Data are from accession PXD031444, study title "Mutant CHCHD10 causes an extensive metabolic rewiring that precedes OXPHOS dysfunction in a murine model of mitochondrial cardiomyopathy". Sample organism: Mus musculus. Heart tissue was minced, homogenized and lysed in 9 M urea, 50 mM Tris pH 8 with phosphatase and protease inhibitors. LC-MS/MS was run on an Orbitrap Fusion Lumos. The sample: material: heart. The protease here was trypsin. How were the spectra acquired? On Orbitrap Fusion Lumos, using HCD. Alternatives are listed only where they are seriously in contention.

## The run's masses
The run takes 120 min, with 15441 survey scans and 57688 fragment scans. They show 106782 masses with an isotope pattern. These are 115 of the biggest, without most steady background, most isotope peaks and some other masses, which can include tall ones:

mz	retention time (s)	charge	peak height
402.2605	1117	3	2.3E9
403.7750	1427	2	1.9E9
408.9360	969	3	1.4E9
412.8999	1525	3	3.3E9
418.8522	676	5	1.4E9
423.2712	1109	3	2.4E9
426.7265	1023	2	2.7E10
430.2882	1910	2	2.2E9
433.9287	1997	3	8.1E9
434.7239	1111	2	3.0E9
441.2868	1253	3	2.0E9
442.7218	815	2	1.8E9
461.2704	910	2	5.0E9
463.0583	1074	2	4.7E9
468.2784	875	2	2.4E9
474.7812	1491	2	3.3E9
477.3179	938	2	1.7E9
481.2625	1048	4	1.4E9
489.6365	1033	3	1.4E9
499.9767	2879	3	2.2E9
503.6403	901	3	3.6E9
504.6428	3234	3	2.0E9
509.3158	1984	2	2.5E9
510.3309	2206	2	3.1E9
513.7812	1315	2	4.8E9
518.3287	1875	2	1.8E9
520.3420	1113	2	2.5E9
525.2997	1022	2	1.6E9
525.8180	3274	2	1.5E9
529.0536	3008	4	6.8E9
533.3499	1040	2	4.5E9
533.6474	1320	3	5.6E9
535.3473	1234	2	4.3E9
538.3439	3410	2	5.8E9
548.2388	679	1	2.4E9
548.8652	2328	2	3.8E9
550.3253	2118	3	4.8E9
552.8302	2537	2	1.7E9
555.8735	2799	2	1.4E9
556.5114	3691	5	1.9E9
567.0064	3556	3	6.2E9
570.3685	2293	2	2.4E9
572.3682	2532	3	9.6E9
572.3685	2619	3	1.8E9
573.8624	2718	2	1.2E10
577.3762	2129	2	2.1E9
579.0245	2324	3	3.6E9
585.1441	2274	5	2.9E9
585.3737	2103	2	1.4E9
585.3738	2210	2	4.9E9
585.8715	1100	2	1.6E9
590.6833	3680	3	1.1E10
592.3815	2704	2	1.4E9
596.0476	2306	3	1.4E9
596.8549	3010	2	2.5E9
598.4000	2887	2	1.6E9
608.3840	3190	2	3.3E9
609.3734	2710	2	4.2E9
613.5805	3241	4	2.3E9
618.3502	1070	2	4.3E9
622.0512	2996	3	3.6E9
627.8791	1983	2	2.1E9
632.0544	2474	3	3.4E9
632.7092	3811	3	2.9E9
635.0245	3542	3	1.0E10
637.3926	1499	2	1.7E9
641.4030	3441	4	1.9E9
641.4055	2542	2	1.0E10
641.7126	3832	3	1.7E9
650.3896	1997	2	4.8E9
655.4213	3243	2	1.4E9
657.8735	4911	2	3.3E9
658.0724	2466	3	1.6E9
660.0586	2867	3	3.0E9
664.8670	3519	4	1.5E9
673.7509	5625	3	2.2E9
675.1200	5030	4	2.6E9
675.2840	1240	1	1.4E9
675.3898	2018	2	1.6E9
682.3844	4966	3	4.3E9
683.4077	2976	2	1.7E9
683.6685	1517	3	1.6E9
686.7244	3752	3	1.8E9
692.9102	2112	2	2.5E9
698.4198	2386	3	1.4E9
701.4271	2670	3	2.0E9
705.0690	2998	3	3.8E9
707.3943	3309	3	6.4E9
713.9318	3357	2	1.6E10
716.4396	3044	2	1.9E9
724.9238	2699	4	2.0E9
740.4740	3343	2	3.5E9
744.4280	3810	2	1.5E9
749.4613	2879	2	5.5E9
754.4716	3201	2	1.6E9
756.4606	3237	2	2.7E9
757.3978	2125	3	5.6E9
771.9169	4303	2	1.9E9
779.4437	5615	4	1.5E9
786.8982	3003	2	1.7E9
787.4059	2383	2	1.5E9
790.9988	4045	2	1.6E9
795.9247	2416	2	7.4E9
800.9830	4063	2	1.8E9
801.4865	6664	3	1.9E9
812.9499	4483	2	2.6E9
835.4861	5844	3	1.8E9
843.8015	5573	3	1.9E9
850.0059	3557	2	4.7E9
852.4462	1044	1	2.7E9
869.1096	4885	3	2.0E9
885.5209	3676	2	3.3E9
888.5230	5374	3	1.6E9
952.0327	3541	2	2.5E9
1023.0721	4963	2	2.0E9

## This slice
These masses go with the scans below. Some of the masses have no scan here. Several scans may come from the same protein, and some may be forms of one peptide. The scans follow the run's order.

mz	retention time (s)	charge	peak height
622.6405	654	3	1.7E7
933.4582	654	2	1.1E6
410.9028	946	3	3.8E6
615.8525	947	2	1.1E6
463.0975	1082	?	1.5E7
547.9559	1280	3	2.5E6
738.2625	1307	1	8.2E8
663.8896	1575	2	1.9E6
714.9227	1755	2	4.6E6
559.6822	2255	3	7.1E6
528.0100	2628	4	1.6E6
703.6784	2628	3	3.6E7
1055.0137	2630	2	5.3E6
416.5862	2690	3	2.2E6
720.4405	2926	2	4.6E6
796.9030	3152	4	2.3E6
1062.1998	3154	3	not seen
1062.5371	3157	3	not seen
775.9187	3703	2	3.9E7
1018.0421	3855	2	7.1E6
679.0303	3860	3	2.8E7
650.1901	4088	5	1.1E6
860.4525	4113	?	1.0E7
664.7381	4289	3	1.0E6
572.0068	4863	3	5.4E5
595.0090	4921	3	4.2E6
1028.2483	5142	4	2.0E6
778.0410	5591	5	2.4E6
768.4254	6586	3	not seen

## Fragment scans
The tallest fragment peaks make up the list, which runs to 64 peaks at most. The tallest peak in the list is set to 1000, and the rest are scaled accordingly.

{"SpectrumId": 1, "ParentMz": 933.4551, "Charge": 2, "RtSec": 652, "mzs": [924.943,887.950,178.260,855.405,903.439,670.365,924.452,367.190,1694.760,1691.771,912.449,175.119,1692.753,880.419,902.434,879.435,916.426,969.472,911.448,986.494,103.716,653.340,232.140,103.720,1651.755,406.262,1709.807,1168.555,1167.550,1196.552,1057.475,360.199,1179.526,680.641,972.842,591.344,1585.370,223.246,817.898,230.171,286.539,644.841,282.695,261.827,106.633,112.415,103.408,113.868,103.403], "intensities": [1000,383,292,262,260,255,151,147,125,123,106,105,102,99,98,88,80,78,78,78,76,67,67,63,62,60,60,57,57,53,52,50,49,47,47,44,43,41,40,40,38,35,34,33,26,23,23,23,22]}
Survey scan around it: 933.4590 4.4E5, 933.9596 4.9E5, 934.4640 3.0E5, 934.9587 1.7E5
Proposed sequence: [TMTpro]-TGQC[Carbamidomethyl]EC[Carbamidomethyl]RPNVQGR [0.99]
Protein: Laminin subunit alpha-2 (Lama2, Q60675)
Interpreted peaks: prec-NH3++ 924.943; y6 670.365; prec-H2O++ 924.452; b12 1691.771; y1 175.119; b5 880.419; y8-NH3 969.472; y8 986.494; y6-NH3 653.340; y2 232.140; b1 406.262; a7 1168.555; b7 1196.552; y3 360.199; b7-NH3 1179.526; b3 591.344; b11++ 817.898

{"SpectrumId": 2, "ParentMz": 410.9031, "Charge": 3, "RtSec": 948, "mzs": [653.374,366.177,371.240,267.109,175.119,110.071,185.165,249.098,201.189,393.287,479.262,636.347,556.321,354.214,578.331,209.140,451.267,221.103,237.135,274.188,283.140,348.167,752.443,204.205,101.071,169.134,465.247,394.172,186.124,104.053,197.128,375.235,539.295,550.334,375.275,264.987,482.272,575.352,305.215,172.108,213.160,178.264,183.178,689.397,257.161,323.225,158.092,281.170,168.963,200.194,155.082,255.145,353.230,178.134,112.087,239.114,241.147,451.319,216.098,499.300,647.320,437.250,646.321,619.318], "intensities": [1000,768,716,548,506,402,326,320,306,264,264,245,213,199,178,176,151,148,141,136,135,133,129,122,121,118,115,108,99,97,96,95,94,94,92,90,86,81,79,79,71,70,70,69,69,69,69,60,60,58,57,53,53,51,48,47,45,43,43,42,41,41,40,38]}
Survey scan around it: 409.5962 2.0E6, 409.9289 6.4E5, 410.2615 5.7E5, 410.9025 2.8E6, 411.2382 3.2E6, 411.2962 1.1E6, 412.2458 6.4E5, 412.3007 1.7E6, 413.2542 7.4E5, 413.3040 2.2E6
Proposed sequence: LVEHVPGQPVR [0.99]
Protein: Laminin subunit alpha-2 (Lama2, Q60675)
Interpreted peaks: y6 653.374; internal VEH 366.177; y3 371.240; internal EH 267.109; y1 175.119; H immonium 110.071; a2 185.165; internal EH-H2O 249.098; b4 479.262; y6-NH3 636.347; y5 556.321; y3-NH3 354.214; b5 578.331; internal HV-CO 209.140; a4 451.267; internal HV 237.135; y2 274.188; internal PGQ 283.140; internal VEH-H2O 348.167; y7 752.443; Q immonium 101.071; internal VP-CO 169.134; internal VEHV 465.247; y3++ 186.124; internal VP 197.128; y5-NH3 539.295; a5 550.334; y4-NH3 482.272; b2 213.160; y2-NH3 257.161; y1-NH3 158.092; internal PG 155.082; y3-H2O 353.230; R-NH3 immonium 112.087; internal EH-CO 239.114; y4 499.300

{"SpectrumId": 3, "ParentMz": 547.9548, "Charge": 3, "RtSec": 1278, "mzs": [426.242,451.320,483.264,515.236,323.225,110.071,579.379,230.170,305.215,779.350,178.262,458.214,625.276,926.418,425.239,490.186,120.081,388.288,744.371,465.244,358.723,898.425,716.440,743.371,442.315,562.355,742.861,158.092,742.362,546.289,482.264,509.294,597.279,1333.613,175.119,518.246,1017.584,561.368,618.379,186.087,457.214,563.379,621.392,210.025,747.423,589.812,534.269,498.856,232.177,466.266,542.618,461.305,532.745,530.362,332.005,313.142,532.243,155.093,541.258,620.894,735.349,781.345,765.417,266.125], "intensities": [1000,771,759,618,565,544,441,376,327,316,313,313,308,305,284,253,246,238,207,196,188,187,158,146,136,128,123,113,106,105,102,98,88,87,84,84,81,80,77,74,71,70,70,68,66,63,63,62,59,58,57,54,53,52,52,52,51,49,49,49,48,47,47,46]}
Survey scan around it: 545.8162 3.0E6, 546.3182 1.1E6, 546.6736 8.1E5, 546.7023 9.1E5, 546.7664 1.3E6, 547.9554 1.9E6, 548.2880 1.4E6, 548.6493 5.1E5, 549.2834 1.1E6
Proposed sequence: [TMTpro]-C[Carbamidomethyl]C[Carbamidomethyl]PGFHQK[TMTpro] [0.99]
Protein: Laminin subunit alpha-2 (Lama2, Q60675)
Interpreted peaks: y1 451.320; H immonium 110.071; y2 579.379; tag ion 305.215; b4 779.350; b2 625.276; b5 926.418; F immonium 120.081; b1 465.244; y3++ 358.723; a5 898.425; y3 716.440; y2-NH3 562.355; y6++ 509.294; a2 597.279; y6 1017.584; y2-H2O 561.368; b6++ 13C 532.745; b6++ 532.243

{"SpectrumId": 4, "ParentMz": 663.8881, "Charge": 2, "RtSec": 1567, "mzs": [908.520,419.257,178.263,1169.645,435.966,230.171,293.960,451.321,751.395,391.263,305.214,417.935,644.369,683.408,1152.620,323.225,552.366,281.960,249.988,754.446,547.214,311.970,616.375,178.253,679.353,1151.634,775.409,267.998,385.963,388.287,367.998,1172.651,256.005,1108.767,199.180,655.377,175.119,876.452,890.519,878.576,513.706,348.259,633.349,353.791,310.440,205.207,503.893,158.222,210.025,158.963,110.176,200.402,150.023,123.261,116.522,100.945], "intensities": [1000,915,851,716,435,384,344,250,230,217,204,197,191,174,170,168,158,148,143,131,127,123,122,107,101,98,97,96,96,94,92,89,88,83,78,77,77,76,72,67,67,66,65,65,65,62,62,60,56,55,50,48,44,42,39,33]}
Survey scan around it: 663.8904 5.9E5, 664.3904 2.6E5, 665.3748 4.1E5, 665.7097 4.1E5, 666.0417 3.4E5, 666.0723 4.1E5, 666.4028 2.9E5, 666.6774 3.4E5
Proposed sequence: [TMTpro]-NPGAMTK[TMTpro] [0.99]
Protein: [F-actin]-monooxygenase MICAL1 (Mical1, Q8VDP3)
Interpreted peaks: y6 908.520; b1 419.257; y1 451.321; a1 391.263; tag ion 305.214; b4 644.369; y3 683.408; y2 552.366; y4 754.446; a4 616.375; b5 775.409; prec-NH3++ 655.377; b6 876.452

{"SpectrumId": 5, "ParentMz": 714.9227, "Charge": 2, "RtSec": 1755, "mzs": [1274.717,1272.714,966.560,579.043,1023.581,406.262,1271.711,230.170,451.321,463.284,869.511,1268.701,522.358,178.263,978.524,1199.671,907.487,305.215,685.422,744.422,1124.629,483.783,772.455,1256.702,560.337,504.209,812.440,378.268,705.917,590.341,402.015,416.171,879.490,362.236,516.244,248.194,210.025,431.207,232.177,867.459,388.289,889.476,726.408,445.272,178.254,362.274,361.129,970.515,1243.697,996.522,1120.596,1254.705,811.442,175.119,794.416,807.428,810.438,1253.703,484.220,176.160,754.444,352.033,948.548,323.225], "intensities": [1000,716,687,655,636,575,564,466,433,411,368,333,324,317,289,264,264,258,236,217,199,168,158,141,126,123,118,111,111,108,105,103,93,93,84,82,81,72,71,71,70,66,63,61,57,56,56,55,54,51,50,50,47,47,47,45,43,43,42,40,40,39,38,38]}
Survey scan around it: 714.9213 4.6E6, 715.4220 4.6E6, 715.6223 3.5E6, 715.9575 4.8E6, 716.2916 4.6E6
Proposed sequence: [TMTpro]-TGPPSYAK[TMTpro] [0.99]
Protein: Laminin subunit alpha-2 (Lama2, Q60675)
Interpreted peaks: y6 966.560; y7 1023.581; b1 406.262; y1 451.321; b2 463.284; y5 869.511; y2 522.358; b7 978.524; b6 907.487; tag ion 305.215; y3 685.422; b5 744.422; y6++ 483.783; y4 772.455; b3 560.337; a1 378.268; prec-H2O++ 705.917; a6 879.490; internal PPSYA 516.244; b6-H2O 889.476; b5-H2O 726.408; b2-H2O 445.272; y4-H2O 754.444; y6-H2O 948.548

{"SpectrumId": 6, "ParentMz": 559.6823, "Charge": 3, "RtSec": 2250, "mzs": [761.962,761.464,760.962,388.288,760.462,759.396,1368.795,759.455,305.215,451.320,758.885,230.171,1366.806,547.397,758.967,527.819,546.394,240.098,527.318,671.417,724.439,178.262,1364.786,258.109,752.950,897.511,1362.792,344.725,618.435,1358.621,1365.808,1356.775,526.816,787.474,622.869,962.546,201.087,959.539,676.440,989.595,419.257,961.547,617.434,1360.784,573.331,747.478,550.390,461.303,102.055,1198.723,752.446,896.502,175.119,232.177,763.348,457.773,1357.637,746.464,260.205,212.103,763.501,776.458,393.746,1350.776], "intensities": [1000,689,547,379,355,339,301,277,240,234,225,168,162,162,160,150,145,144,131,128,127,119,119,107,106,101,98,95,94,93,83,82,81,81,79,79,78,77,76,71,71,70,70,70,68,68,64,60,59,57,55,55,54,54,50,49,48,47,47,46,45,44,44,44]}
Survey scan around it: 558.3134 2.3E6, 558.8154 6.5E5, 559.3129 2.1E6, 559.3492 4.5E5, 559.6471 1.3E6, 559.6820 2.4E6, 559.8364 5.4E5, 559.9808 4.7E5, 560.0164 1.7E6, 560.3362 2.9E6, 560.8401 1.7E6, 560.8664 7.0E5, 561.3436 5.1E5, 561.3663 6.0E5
Proposed sequence: [TMTpro]-NLRPEVNVK[TMTpro] [0.90]
Protein: a variant or close relative of Laminin subunit alpha-2 (Lama2, Q60675)
Interpreted peaks: tag ion 305.215; y1 451.320; b3-NH3 671.417; b5-NH3 897.511; b3++ 344.725; y6 989.595; b1 419.257; y2 550.390; E immonium 102.055; b5++ 457.773; y4 763.501

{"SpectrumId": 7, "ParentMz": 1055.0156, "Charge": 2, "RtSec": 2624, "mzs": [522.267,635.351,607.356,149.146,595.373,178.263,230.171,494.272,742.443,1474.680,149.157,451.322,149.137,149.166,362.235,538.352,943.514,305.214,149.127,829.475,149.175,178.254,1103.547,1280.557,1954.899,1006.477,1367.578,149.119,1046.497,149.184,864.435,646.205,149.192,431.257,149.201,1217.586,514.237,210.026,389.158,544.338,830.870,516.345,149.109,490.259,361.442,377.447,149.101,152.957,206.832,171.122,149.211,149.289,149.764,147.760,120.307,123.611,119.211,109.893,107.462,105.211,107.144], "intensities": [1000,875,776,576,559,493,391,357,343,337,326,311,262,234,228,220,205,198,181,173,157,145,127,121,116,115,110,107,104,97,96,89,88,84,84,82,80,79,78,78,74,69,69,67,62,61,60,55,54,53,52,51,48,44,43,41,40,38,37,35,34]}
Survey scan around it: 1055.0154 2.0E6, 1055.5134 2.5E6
Proposed sequence: [TMTpro]-GC[Carbamidomethyl]LPC[Carbamidomethyl]NC[Carbamidomethyl]NSFGSK[TMTpro] [0.99]
Protein: Laminin subunit alpha-2 (Lama2, Q60675)
Interpreted peaks: b2 522.267; b3 635.351; a3 607.356; y3 595.373; a2 494.272; y4 742.443; y10 1474.680; y1 451.322; b1 362.235; y2 538.352; y6 943.514; tag ion 305.214; y5 829.475; y7 1103.547; b8 1280.557; b6 1006.477; b9 1367.578; prec-NH3++ 1046.497; internal PC[Carbamidomethyl]NC[Carbamidomethyl]N 646.205; y8 1217.586

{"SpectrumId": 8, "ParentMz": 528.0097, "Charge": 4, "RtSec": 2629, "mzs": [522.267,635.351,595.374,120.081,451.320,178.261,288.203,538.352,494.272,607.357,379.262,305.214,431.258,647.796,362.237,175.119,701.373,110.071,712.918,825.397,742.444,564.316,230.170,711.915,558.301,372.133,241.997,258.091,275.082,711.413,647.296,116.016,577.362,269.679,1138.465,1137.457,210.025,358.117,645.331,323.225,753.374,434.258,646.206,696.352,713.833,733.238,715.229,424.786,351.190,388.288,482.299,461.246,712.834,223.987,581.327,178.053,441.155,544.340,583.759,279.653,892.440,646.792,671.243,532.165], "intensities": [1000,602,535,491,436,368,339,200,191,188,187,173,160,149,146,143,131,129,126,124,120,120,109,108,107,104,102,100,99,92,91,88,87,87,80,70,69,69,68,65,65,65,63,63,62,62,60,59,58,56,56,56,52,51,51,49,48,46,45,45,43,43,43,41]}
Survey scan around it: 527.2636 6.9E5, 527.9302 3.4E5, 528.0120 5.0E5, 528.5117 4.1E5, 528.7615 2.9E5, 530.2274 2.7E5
The same neutral mass as scan 7, in a different charge state and at about the same time. Shared peaks include that scan's b1, b2, b3, y1, y2, y3 and y4.
Proposed sequence: [TMTpro]-GC[Carbamidomethyl]LPC[Carbamidomethyl]NC[Carbamidomethyl]NSFGSK[TMTpro] [0.99]
Protein: Laminin subunit alpha-2 (Lama2, Q60675)
Interpreted peaks: b2 522.267; b3 635.351; y3 595.374; F immonium 120.081; y1 451.320; y2 538.352; a2 494.272; a3 607.357; tag ion 305.214; b1 362.237; y4 742.444; internal PC[Carbamidomethyl]N 372.133; internal PC[Carbamidomethyl] 258.091; internal C[Carbamidomethyl]N 275.082; y3-H2O 577.362; y2++ 269.679; internal PC[Carbamidomethyl]NC[Carbamidomethyl]N 646.206; internal PC[Carbamidomethyl]NC[Carbamidomethyl]NS 733.238; b5 892.440; internal PC[Carbamidomethyl]NC[Carbamidomethyl] 532.165
Likely co-fragmented peptide: [TMTpro]-EFDELSPSAQR (3+), giving y1 175.119; y4 461.246; y5 558.301; b2 581.327; y6 645.331; b3 696.352; b4 825.397

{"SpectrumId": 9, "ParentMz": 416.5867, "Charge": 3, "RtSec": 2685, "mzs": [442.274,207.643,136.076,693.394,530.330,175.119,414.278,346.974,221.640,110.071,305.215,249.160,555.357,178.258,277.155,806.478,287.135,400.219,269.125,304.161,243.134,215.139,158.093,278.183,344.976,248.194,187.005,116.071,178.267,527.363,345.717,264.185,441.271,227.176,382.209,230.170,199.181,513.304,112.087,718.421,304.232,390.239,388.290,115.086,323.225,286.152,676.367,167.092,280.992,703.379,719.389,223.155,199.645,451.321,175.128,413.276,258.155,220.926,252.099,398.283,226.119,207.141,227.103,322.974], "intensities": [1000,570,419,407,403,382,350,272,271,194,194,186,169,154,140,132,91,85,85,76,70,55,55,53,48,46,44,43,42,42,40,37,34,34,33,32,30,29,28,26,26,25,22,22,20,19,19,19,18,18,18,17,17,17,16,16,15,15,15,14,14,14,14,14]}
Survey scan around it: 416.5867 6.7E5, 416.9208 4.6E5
Proposed sequence: [TMTpro]-HLYILER [0.99]
Protein: [F-actin]-monooxygenase MICAL1 (Mical1, Q8VDP3)
Interpreted peaks: b1 442.274; Y immonium 136.076; y5 693.394; y4 530.330; y1 175.119; a1 414.278; b1++ 221.640; H immonium 110.071; tag ion 305.215; internal LY-CO 249.160; b2 555.357; internal LY 277.155; y6 806.478; y2-NH3 287.135; y3-NH3 400.219; y2 304.161; internal LE 243.134; internal LE-CO 215.139; y1-NH3 158.093; b2++ 278.183; a2 527.363; internal IL 227.176; internal IL-CO 199.181; y4-NH3 513.304; R-NH3 immonium 112.087; b3 718.421; internal LYI 390.239; y2-H2O 286.152; y5-NH3 676.367

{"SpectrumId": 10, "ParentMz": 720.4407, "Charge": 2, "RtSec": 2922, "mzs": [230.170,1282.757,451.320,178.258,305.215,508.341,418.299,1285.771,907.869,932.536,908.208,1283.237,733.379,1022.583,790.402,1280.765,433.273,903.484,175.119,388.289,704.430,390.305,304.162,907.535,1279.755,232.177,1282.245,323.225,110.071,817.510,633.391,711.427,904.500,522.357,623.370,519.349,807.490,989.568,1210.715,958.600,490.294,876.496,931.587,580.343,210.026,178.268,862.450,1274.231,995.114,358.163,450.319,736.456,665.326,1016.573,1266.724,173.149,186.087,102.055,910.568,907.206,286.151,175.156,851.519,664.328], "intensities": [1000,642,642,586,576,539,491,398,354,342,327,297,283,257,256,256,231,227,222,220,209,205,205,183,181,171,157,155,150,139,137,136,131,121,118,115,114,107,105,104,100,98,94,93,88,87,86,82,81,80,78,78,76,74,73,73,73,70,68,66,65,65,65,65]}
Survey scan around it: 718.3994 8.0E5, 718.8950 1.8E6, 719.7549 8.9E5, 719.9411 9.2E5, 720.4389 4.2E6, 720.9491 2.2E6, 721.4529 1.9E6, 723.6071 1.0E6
Proposed sequence: [TMTpro]-ITNAIDGK[TMTpro] [0.99]
Protein: Laminin subunit alpha-2 (Lama2, Q60675)
Interpreted peaks: y1 451.320; tag ion 305.215; y2 508.341; b1 418.299; b6 932.536; y7 1022.583; b4 704.430; a1 390.305; b5 817.510; b3 633.391; prec-H2O++ 711.427; y6-NH3 904.500; y3 623.370; b2 519.349; y5 807.490; b7 989.568; y4 736.456

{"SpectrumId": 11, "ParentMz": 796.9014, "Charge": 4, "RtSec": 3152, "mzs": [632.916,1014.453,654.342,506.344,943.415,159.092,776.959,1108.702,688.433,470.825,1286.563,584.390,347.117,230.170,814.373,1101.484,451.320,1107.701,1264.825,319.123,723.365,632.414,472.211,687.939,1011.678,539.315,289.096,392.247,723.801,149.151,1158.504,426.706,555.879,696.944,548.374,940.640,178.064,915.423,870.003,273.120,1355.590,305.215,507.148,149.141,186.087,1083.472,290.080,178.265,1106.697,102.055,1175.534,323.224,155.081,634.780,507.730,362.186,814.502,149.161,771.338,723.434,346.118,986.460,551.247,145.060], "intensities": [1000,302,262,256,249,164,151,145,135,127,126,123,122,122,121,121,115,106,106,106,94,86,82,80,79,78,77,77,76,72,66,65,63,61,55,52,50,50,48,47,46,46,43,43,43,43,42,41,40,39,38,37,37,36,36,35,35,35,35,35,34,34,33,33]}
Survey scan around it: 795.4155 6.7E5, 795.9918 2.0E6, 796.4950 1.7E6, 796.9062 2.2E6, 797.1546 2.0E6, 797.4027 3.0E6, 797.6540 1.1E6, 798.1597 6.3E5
Proposed sequence: [TMTpro]-SFDC[Carbamidomethyl]EASGQC[Carbamidomethyl]WC[Carbamidomethyl]QPGVAGK[TMTpro]K[TMTpro] [0.99]
Protein: Laminin subunit alpha-2 (Lama2, Q60675)
Interpreted peaks: y7++ 632.916; b6 1014.453; b3 654.342; y4++ 506.344; b5 943.415; W immonium 159.092; y9++ 776.959; y8-NH3++ 688.433; y3++ 470.825; b9 1286.563; y6++ 584.390; internal C[Carbamidomethyl]W 347.117; b4 814.373; b7 1101.484; y1 451.320; y7 1264.825; internal C[Carbamidomethyl]W-CO 319.123; y4 1011.678; b2 539.315; internal QC[Carbamidomethyl] 289.096; b1 392.247; b8 1158.504; y5++ 555.879; y8++ 696.944; y3 940.640; a5 915.423; y10++ 870.003; internal SGQ 273.120; tag ion 305.215; internal C[Carbamidomethyl]WC[Carbamidomethyl] 507.148; internal GQ 186.087; b7-H2O 1083.472; internal C[Carbamidomethyl]E 290.080; E immonium 102.055; internal PG 155.081; internal GQC[Carbamidomethyl] 346.118; a6 986.460; internal SG 145.060

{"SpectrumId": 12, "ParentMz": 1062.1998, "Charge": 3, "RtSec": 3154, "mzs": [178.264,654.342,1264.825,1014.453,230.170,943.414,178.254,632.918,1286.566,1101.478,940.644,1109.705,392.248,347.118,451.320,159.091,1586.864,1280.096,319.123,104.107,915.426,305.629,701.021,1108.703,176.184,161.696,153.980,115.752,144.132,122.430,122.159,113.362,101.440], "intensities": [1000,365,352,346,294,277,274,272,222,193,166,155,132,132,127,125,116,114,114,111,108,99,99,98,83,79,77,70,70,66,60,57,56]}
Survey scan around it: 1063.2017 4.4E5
The same neutral mass as scan 11, in a different charge state and at about the same time. Recurring here: scan 11's b5, b6, b7, b9, y1, y3, y7 and y7++.
Proposed sequence: [TMTpro]-SFDC[Carbamidomethyl]EASGQC[Carbamidomethyl]WC[Carbamidomethyl]QPGVAGK[TMTpro]K[TMTpro] [0.90]
Protein: Laminin subunit alpha-2 (Lama2, Q60675)
Interpreted peaks: b3 654.342; y7 1264.825; b6 1014.453; b5 943.414; y7++ 632.918; b9 1286.566; b7 1101.478; y3 940.644; b1 392.248; internal C[Carbamidomethyl]W 347.118; y1 451.320; W immonium 159.091; internal C[Carbamidomethyl]W-CO 319.123; a5 915.426

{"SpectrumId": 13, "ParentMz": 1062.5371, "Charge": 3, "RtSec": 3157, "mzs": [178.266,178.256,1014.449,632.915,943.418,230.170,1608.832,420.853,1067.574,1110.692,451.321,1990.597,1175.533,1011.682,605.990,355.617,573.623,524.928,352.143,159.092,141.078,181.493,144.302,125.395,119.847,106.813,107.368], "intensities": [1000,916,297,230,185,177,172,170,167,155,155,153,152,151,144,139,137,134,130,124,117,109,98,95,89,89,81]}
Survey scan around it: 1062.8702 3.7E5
Proposed sequence: [TMTpro]-SFDC[Carbamidomethyl]EASGQC[Carbamidomethyl]WC[Carbamidomethyl]QPGVAGK[TMTpro]K[TMTpro] isolated at M+1 [0.90]
Protein: Laminin subunit alpha-2 (Lama2, Q60675)
Interpreted peaks: b6 1014.449; y7++ 632.915; b5 943.418; y1 451.321; y4 1011.682; W immonium 159.092

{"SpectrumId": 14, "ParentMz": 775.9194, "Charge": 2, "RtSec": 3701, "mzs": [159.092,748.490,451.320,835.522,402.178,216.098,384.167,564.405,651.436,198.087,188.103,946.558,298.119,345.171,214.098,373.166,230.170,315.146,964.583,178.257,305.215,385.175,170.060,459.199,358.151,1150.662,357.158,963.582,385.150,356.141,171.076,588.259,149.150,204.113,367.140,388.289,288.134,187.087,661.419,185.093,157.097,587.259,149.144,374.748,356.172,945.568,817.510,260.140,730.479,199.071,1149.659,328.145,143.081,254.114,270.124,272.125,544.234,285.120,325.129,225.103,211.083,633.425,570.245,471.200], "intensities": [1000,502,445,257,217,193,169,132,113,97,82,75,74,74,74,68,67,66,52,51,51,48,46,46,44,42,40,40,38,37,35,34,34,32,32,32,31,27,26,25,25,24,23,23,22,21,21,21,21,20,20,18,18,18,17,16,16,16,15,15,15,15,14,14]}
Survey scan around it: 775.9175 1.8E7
Proposed sequence: NTWWQSPSIK[TMTpro] [0.99]
Protein: Laminin subunit alpha-2 (Lama2, Q60675)
Interpreted peaks: W immonium 159.092; y4 748.490; y1 451.320; y5 835.522; b3 402.178; b2 216.098; b3-H2O 384.167; y2 564.405; y3 651.436; b2-H2O 198.087; a2 188.103; y6-NH3 946.558; internal WW-CO 345.171; internal WW 373.166; internal WQ 315.146; tag ion 305.215; y6 963.582; b3-NH3 385.150; b4 588.259; internal TW 288.134; internal SP 185.093; internal SP-CO 157.097; y6-H2O 945.568; y5-H2O 817.510; internal TW-CO 260.140; y4-H2O 730.479; b2-NH3 199.071; y7 1149.659; internal SPS-H2O 254.114; internal TW-H2O 270.124; internal SPS 272.125; y3-H2O 633.425; b4-H2O 570.245

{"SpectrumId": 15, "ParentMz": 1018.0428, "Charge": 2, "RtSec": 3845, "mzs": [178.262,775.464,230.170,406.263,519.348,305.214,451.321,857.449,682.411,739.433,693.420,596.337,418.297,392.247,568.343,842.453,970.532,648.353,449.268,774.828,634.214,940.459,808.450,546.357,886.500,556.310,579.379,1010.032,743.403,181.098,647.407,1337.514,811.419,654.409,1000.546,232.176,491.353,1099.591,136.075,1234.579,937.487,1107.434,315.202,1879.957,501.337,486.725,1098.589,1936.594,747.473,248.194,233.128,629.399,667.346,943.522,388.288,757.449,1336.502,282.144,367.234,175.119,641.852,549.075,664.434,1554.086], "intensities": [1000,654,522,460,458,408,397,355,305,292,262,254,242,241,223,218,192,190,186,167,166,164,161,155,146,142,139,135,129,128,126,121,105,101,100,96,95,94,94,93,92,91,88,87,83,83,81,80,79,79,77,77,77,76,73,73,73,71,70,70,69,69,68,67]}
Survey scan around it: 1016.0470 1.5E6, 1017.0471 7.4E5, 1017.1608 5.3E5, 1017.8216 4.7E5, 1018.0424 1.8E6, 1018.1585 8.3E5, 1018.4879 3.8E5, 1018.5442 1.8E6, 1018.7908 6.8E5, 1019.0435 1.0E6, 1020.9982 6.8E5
Proposed sequence: [TMTpro]-SGFFNLQEDNQK[TMTpro] [0.99]
Protein: Laminin subunit alpha-2 (Lama2, Q60675)
Interpreted peaks: tag ion 305.214; y1 451.321; b5 857.449; y3 693.420; b3 596.337; b1 392.247; a3 568.343; b6 970.532; b2 449.268; y4 808.450; y2 579.379; b4 743.403; b7 13C 1099.591; y5 937.487; b7 1098.589

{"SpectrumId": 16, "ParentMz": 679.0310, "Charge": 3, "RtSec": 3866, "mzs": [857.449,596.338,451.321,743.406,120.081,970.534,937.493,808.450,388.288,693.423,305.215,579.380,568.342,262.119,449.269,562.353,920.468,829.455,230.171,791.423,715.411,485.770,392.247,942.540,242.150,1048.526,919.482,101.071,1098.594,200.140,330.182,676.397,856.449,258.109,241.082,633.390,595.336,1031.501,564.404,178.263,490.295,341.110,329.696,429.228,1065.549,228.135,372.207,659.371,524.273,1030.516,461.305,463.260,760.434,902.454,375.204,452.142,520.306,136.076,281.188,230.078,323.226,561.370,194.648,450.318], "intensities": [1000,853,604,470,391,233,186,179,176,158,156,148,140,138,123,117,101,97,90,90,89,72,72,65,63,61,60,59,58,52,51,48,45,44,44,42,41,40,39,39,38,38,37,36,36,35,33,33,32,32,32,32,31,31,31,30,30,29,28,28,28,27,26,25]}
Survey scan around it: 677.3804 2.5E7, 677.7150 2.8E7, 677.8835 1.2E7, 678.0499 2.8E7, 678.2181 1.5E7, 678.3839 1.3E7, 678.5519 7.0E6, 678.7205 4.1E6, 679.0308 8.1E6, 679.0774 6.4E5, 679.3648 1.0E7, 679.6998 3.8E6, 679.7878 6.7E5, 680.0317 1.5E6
The same neutral mass as scan 15, at another charge and at about the same time. Shared peaks include scan 15's b5, b6, b7, y1, y2, y3, y4 and y5.
Proposed sequence: [TMTpro]-SGFFNLQEDNQK[TMTpro] [0.99]
Protein: Laminin subunit alpha-2 (Lama2, Q60675)
Interpreted peaks: b5 857.449; b3 596.338; y1 451.321; b4 743.406; F immonium 120.081; b6 970.534; y5 937.493; y4 808.450; y3 693.423; tag ion 305.215; y2 579.380; a3 568.342; internal FN 262.119; b2 449.269; y2-NH3 562.353; y5-NH3 920.468; a5 829.455; y4-NH3 791.423; a4 715.411; b1 392.247; a6 942.540; internal LQ 242.150; y6-NH3 1048.526; y5-H2O 919.482; Q immonium 101.071; b7 1098.594; internal NL-CO 200.140; y3-NH3 676.397; internal QE 258.109; y6 1065.549; internal NL 228.135; y6-H2O++ 524.273; internal FNL 375.204; internal DN 230.078; y2-H2O 561.370

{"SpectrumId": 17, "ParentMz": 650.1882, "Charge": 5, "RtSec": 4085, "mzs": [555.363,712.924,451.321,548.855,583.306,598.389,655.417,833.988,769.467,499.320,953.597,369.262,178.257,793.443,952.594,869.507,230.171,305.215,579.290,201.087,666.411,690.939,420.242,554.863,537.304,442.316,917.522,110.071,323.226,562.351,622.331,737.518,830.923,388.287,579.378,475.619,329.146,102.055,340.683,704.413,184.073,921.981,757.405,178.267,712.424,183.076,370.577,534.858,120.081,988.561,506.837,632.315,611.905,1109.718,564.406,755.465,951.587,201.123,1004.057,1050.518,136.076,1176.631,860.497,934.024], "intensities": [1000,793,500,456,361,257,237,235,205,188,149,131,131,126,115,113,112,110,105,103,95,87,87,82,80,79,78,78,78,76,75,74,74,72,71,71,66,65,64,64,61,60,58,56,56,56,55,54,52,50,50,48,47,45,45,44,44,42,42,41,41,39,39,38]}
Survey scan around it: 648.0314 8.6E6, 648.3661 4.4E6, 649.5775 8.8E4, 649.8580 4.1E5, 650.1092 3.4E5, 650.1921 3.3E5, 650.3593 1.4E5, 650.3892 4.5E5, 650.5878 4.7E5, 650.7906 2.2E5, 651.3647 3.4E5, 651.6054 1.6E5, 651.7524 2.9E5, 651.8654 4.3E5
Proposed sequence: [TMTpro]-K[TMTpro]PYVVNDLEAEASLPEK[TMTpro]K[TMTpro] [0.99]
Protein: Nucleolar protein 16 (Nop16, Q9CPT5)
Interpreted peaks: y4++ 555.363; b7++ 712.924; y1 451.321; b4++ 548.855; b5++ 598.389; b6++ 655.417; b9++ 833.988; b8++ 769.467; b3++ 499.320; b1++ 369.262; b10++ 869.507; tag ion 305.215; internal EA 201.087; y7++ 690.939; y2++ 442.316; internal EK[TMTpro] 562.351; b1 737.518; internal VND 329.146; E immonium 102.055; b7-NH3++ 704.413; internal EA-H2O 183.076; y4+++ 370.577; y3++ 506.837; y5++ 611.905; y4 1109.718; y8++ 755.465; internal SL 201.123; b13-H2O++ 1004.057; Y immonium 136.076; b10-H2O++ 860.497; b11++ 934.024

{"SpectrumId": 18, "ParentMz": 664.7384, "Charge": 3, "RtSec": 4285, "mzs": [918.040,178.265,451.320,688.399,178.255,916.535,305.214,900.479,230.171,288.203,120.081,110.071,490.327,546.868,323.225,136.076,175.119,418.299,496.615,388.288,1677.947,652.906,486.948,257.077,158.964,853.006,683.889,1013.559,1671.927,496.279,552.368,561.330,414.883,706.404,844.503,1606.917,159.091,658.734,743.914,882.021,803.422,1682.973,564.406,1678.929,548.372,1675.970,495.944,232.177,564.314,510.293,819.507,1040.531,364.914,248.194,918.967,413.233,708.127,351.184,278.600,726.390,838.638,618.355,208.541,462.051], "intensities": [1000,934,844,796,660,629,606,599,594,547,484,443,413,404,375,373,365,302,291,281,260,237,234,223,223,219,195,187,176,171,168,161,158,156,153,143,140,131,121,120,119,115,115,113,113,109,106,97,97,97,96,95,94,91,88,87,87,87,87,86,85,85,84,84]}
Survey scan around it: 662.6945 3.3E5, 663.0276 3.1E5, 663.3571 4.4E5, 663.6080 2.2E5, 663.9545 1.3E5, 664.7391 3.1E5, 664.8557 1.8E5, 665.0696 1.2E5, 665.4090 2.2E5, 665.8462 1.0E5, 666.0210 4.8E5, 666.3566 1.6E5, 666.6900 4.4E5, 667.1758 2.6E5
Proposed sequence: [TMTpro]-LK[TMTpro]ELPDTLGELR [0.99]
Protein: E3 ubiquitin-protein ligase LRSAM1 (Lrsam1, Q80ZI6)
Interpreted peaks: y6 688.399; tag ion 305.214; y8 900.479; y2 288.203; b3++ 490.327; b4++ 546.868; y1 175.119; b1 418.299; b6++ 652.906; b10++ 853.006; y9 1013.559; prec-H2O+++ 658.734; y7 803.422

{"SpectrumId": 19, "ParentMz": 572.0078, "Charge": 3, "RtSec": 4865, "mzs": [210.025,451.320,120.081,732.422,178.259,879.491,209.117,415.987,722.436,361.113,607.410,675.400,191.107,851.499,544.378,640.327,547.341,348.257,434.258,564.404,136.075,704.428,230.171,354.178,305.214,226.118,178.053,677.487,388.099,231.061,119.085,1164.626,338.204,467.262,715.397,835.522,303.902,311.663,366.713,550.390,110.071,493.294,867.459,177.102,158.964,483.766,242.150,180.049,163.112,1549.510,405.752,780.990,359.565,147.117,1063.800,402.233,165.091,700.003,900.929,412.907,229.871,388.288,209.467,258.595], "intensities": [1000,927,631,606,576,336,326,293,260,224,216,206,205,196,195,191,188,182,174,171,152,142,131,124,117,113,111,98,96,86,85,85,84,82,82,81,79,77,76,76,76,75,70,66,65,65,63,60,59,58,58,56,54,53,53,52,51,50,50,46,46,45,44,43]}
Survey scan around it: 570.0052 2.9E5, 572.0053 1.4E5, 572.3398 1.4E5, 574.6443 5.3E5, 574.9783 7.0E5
Proposed sequence: [TMTpro]-ELQGFLDGVK[TMTpro] [0.99]
Protein: Negative elongation factor B (Nelfb, Q8C4Y3)
Interpreted peaks: y1 451.320; F immonium 120.081; b4 732.422; b5 879.491; y4 722.436; y3 607.410; b3 675.400; a5 851.499; b2 547.341; b1 434.258; y4-H2O 704.428; tag ion 305.214; b8 1164.626; b4-NH3 715.397; y5 835.522; y2 550.390

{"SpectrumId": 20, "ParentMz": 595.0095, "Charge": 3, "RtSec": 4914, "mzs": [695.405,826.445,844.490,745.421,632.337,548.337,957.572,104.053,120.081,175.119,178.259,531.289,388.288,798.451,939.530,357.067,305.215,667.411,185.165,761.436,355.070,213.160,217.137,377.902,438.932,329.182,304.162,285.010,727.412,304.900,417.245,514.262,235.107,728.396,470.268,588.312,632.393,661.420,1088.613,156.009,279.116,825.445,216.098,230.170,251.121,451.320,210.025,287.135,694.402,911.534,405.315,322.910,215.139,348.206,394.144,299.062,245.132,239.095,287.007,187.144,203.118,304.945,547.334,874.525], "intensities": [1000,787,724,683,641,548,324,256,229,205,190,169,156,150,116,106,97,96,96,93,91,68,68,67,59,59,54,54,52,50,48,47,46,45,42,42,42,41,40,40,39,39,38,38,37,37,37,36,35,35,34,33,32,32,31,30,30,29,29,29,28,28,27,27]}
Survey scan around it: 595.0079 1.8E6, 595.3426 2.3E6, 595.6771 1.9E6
Proposed sequence: K[TMTpro]DFMIVLTNLER [0.98]
Protein: Laminin subunit alpha-2 (Lama2, Q60675)
Interpreted peaks: b3 695.405; b4 826.445; y7 844.490; y6 745.421; y5 632.337; b2 548.337; y8 957.572; M immonium 104.053; F immonium 120.081; y1 175.119; y4 531.289; a4 798.451; b5 939.530; tag ion 305.215; a3 667.411; internal IV-CO 185.165; internal IV 213.160; internal MI-CO 217.137; internal LTN 329.182; y2 304.162; y6-H2O 727.412; y3 417.245; y4-NH3 514.262; y6-NH3 728.396; b5++ 470.268; y9 1088.613; internal FM 279.116; internal TN 216.098; internal FM-CO 251.121; y2-NH3 287.135; a5 911.534; a1 405.315; internal LT 215.139; b3++ 348.206; internal DFM 394.144; internal MI 245.132; internal LT-CO 187.144

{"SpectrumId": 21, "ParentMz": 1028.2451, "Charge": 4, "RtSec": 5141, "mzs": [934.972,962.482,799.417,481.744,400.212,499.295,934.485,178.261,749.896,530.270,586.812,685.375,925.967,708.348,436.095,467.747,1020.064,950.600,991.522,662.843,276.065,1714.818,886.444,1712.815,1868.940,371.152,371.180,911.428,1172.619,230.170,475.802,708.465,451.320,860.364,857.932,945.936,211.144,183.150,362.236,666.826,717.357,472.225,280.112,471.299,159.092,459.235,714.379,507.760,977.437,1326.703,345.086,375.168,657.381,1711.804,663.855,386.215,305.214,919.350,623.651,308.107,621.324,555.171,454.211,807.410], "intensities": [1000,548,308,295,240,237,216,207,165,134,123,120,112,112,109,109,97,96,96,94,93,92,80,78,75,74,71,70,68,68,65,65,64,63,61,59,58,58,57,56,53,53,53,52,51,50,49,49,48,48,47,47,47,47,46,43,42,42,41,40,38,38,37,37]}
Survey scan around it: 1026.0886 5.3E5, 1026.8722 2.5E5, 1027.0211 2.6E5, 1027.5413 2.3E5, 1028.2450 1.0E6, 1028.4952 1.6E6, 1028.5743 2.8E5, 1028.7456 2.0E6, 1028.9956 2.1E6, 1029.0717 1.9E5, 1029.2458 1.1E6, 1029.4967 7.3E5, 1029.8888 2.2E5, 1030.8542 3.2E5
Proposed sequence: [TMTpro]-GHWNYPLC[Carbamidomethyl]TLC[Carbamidomethyl]DC[Carbamidomethyl]FLPGTDATTC[Carbamidomethyl]DLETRK[TMTpro] [0.99]
Protein: Laminin subunit alpha-2 (Lama2, Q60675)
Interpreted peaks: y14++ 934.972; b5 962.482; b4 799.417; b5++ 481.744; b4++ 400.212; b2 499.295; a5 934.485; y10++ 749.896; b6++ 530.270; b7++ 586.812; b3 685.375; y14-H2O++ 925.967; b9-H2O++ 708.348; internal C[Carbamidomethyl]DC[Carbamidomethyl] 436.095; y5 950.600; y15++ 991.522; internal C[Carbamidomethyl]D 276.065; y13++ 886.444; y14 1868.940; b12++ 911.428; b7 1172.619; y5++ 475.802; y3 708.465; y1 451.320; y12++ 857.932; internal PL 211.144; internal PL-CO 183.150; b1 362.236; b8++ 666.826; b9++ 717.357; internal PLC[Carbamidomethyl]T 472.225; internal C[Carbamidomethyl]F-CO 280.112; a2 471.299; W immonium 159.092; y9++ 714.379; y8 1326.703; internal NYP 375.168; a3 657.381; y8++ 663.855; tag ion 305.214; y14+++ 623.651; internal C[Carbamidomethyl]F 308.107; y11++ 807.410

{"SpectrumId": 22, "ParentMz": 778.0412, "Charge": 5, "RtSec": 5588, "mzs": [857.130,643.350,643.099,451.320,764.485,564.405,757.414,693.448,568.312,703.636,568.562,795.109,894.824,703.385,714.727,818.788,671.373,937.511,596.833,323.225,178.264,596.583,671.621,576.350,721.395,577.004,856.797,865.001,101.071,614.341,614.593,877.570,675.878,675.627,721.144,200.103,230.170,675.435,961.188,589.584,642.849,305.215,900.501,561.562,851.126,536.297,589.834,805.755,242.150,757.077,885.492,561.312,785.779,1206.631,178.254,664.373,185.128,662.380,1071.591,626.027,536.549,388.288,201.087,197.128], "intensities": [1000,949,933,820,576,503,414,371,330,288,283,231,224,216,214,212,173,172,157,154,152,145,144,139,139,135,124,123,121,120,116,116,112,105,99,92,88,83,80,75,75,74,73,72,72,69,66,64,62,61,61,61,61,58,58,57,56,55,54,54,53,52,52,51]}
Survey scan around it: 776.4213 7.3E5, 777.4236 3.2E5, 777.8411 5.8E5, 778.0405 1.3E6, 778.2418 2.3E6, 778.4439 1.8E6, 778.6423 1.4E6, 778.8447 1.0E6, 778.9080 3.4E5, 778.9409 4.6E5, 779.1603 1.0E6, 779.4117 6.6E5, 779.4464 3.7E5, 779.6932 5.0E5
Proposed sequence: no confident match

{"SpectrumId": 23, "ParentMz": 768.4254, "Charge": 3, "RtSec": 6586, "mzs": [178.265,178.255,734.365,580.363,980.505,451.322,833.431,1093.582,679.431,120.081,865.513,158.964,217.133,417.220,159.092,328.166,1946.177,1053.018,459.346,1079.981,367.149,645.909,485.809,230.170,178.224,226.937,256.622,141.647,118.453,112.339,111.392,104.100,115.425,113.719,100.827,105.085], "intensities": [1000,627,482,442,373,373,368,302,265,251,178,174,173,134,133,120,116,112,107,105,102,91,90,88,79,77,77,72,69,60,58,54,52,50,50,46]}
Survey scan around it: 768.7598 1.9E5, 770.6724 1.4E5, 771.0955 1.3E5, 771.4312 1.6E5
Proposed sequence: [TMTpro]-EGNEVFLPFTWVEK[TMTpro] [0.99]
Protein: D-glucuronyl C5-epimerase (Glce, Q9EPS3)
Interpreted peaks: b4 734.365; y2 580.363; b6 980.505; y1 451.322; b5 833.431; b7 1093.582; y3 679.431; F immonium 120.081; y4 865.513; W immonium 159.092

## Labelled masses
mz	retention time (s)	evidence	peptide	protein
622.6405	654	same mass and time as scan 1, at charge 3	[TMTpro]-TGQC[Carbamidomethyl]EC[Carbamidomethyl]RPNVQGR	Lama2
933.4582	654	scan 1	[TMTpro]-TGQC[Carbamidomethyl]EC[Carbamidomethyl]RPNVQGR	Lama2
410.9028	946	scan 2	LVEHVPGQPVR	Lama2
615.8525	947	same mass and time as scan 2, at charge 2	LVEHVPGQPVR	Lama2
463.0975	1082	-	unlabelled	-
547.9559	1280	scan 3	[TMTpro]-C[Carbamidomethyl]C[Carbamidomethyl]PGFHQK[TMTpro]	Lama2
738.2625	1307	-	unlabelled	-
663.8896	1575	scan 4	[TMTpro]-NPGAMTK[TMTpro]	Mical1
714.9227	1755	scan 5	[TMTpro]-TGPPSYAK[TMTpro]	Lama2
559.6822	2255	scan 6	[TMTpro]-NLRPEVNVK[TMTpro]	a variant or close relative of Lama2
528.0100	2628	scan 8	[TMTpro]-GC[Carbamidomethyl]LPC[Carbamidomethyl]NC[Carbamidomethyl]NSFGSK[TMTpro]	Lama2
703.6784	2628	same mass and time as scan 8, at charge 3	[TMTpro]-GC[Carbamidomethyl]LPC[Carbamidomethyl]NC[Carbamidomethyl]NSFGSK[TMTpro]	Lama2
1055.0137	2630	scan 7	[TMTpro]-GC[Carbamidomethyl]LPC[Carbamidomethyl]NC[Carbamidomethyl]NSFGSK[TMTpro]	Lama2
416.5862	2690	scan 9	[TMTpro]-HLYILER	Mical1
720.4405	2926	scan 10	[TMTpro]-ITNAIDGK[TMTpro]	Lama2
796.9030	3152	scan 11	[TMTpro]-SFDC[Carbamidomethyl]EASGQC[Carbamidomethyl]WC[Carbamidomethyl]QPGVAGK[TMTpro]K[TMTpro]	Lama2
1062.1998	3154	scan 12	[TMTpro]-SFDC[Carbamidomethyl]EASGQC[Carbamidomethyl]WC[Carbamidomethyl]QPGVAGK[TMTpro]K[TMTpro]	Lama2
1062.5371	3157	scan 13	[TMTpro]-SFDC[Carbamidomethyl]EASGQC[Carbamidomethyl]WC[Carbamidomethyl]QPGVAGK[TMTpro]K[TMTpro] isolated at M+1	Lama2
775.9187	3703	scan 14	NTWWQSPSIK[TMTpro]	Lama2
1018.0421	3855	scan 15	[TMTpro]-SGFFNLQEDNQK[TMTpro]	Lama2
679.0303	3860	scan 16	[TMTpro]-SGFFNLQEDNQK[TMTpro]	Lama2
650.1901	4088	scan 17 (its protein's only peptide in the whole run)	[TMTpro]-K[TMTpro]PYVVNDLEAEASLPEK[TMTpro]K[TMTpro]	Nop16 (rests on one peptide)
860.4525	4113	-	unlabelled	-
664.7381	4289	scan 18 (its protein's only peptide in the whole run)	[TMTpro]-LK[TMTpro]ELPDTLGELR	Lrsam1 (rests on one peptide)
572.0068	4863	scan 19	[TMTpro]-ELQGFLDGVK[TMTpro]	Nelfb
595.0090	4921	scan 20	K[TMTpro]DFMIVLTNLER	Lama2
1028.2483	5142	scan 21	[TMTpro]-GHWNYPLC[Carbamidomethyl]TLC[Carbamidomethyl]DC[Carbamidomethyl]FLPGTDATTC[Carbamidomethyl]DLETRK[TMTpro]	Lama2
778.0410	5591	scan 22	unlabelled	-
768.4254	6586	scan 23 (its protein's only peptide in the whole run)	[TMTpro]-EGNEVFLPFTWVEK[TMTpro]	Glce (rests on one peptide)

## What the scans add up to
- Scans 1, 2, 3, 5, 6, 7, 8, 10, 11, 12, 13, 14, 15, 16, 20 and 21: 12 peptides of Laminin subunit alpha-2 (Lama2, Q60675) or of its close relatives.
- Scans 4 and 9: 2 peptides of [F-actin]-monooxygenase MICAL1 (Mical1, Q8VDP3). These scans cover residues 689-695 and 886-892 of its 1048 residues.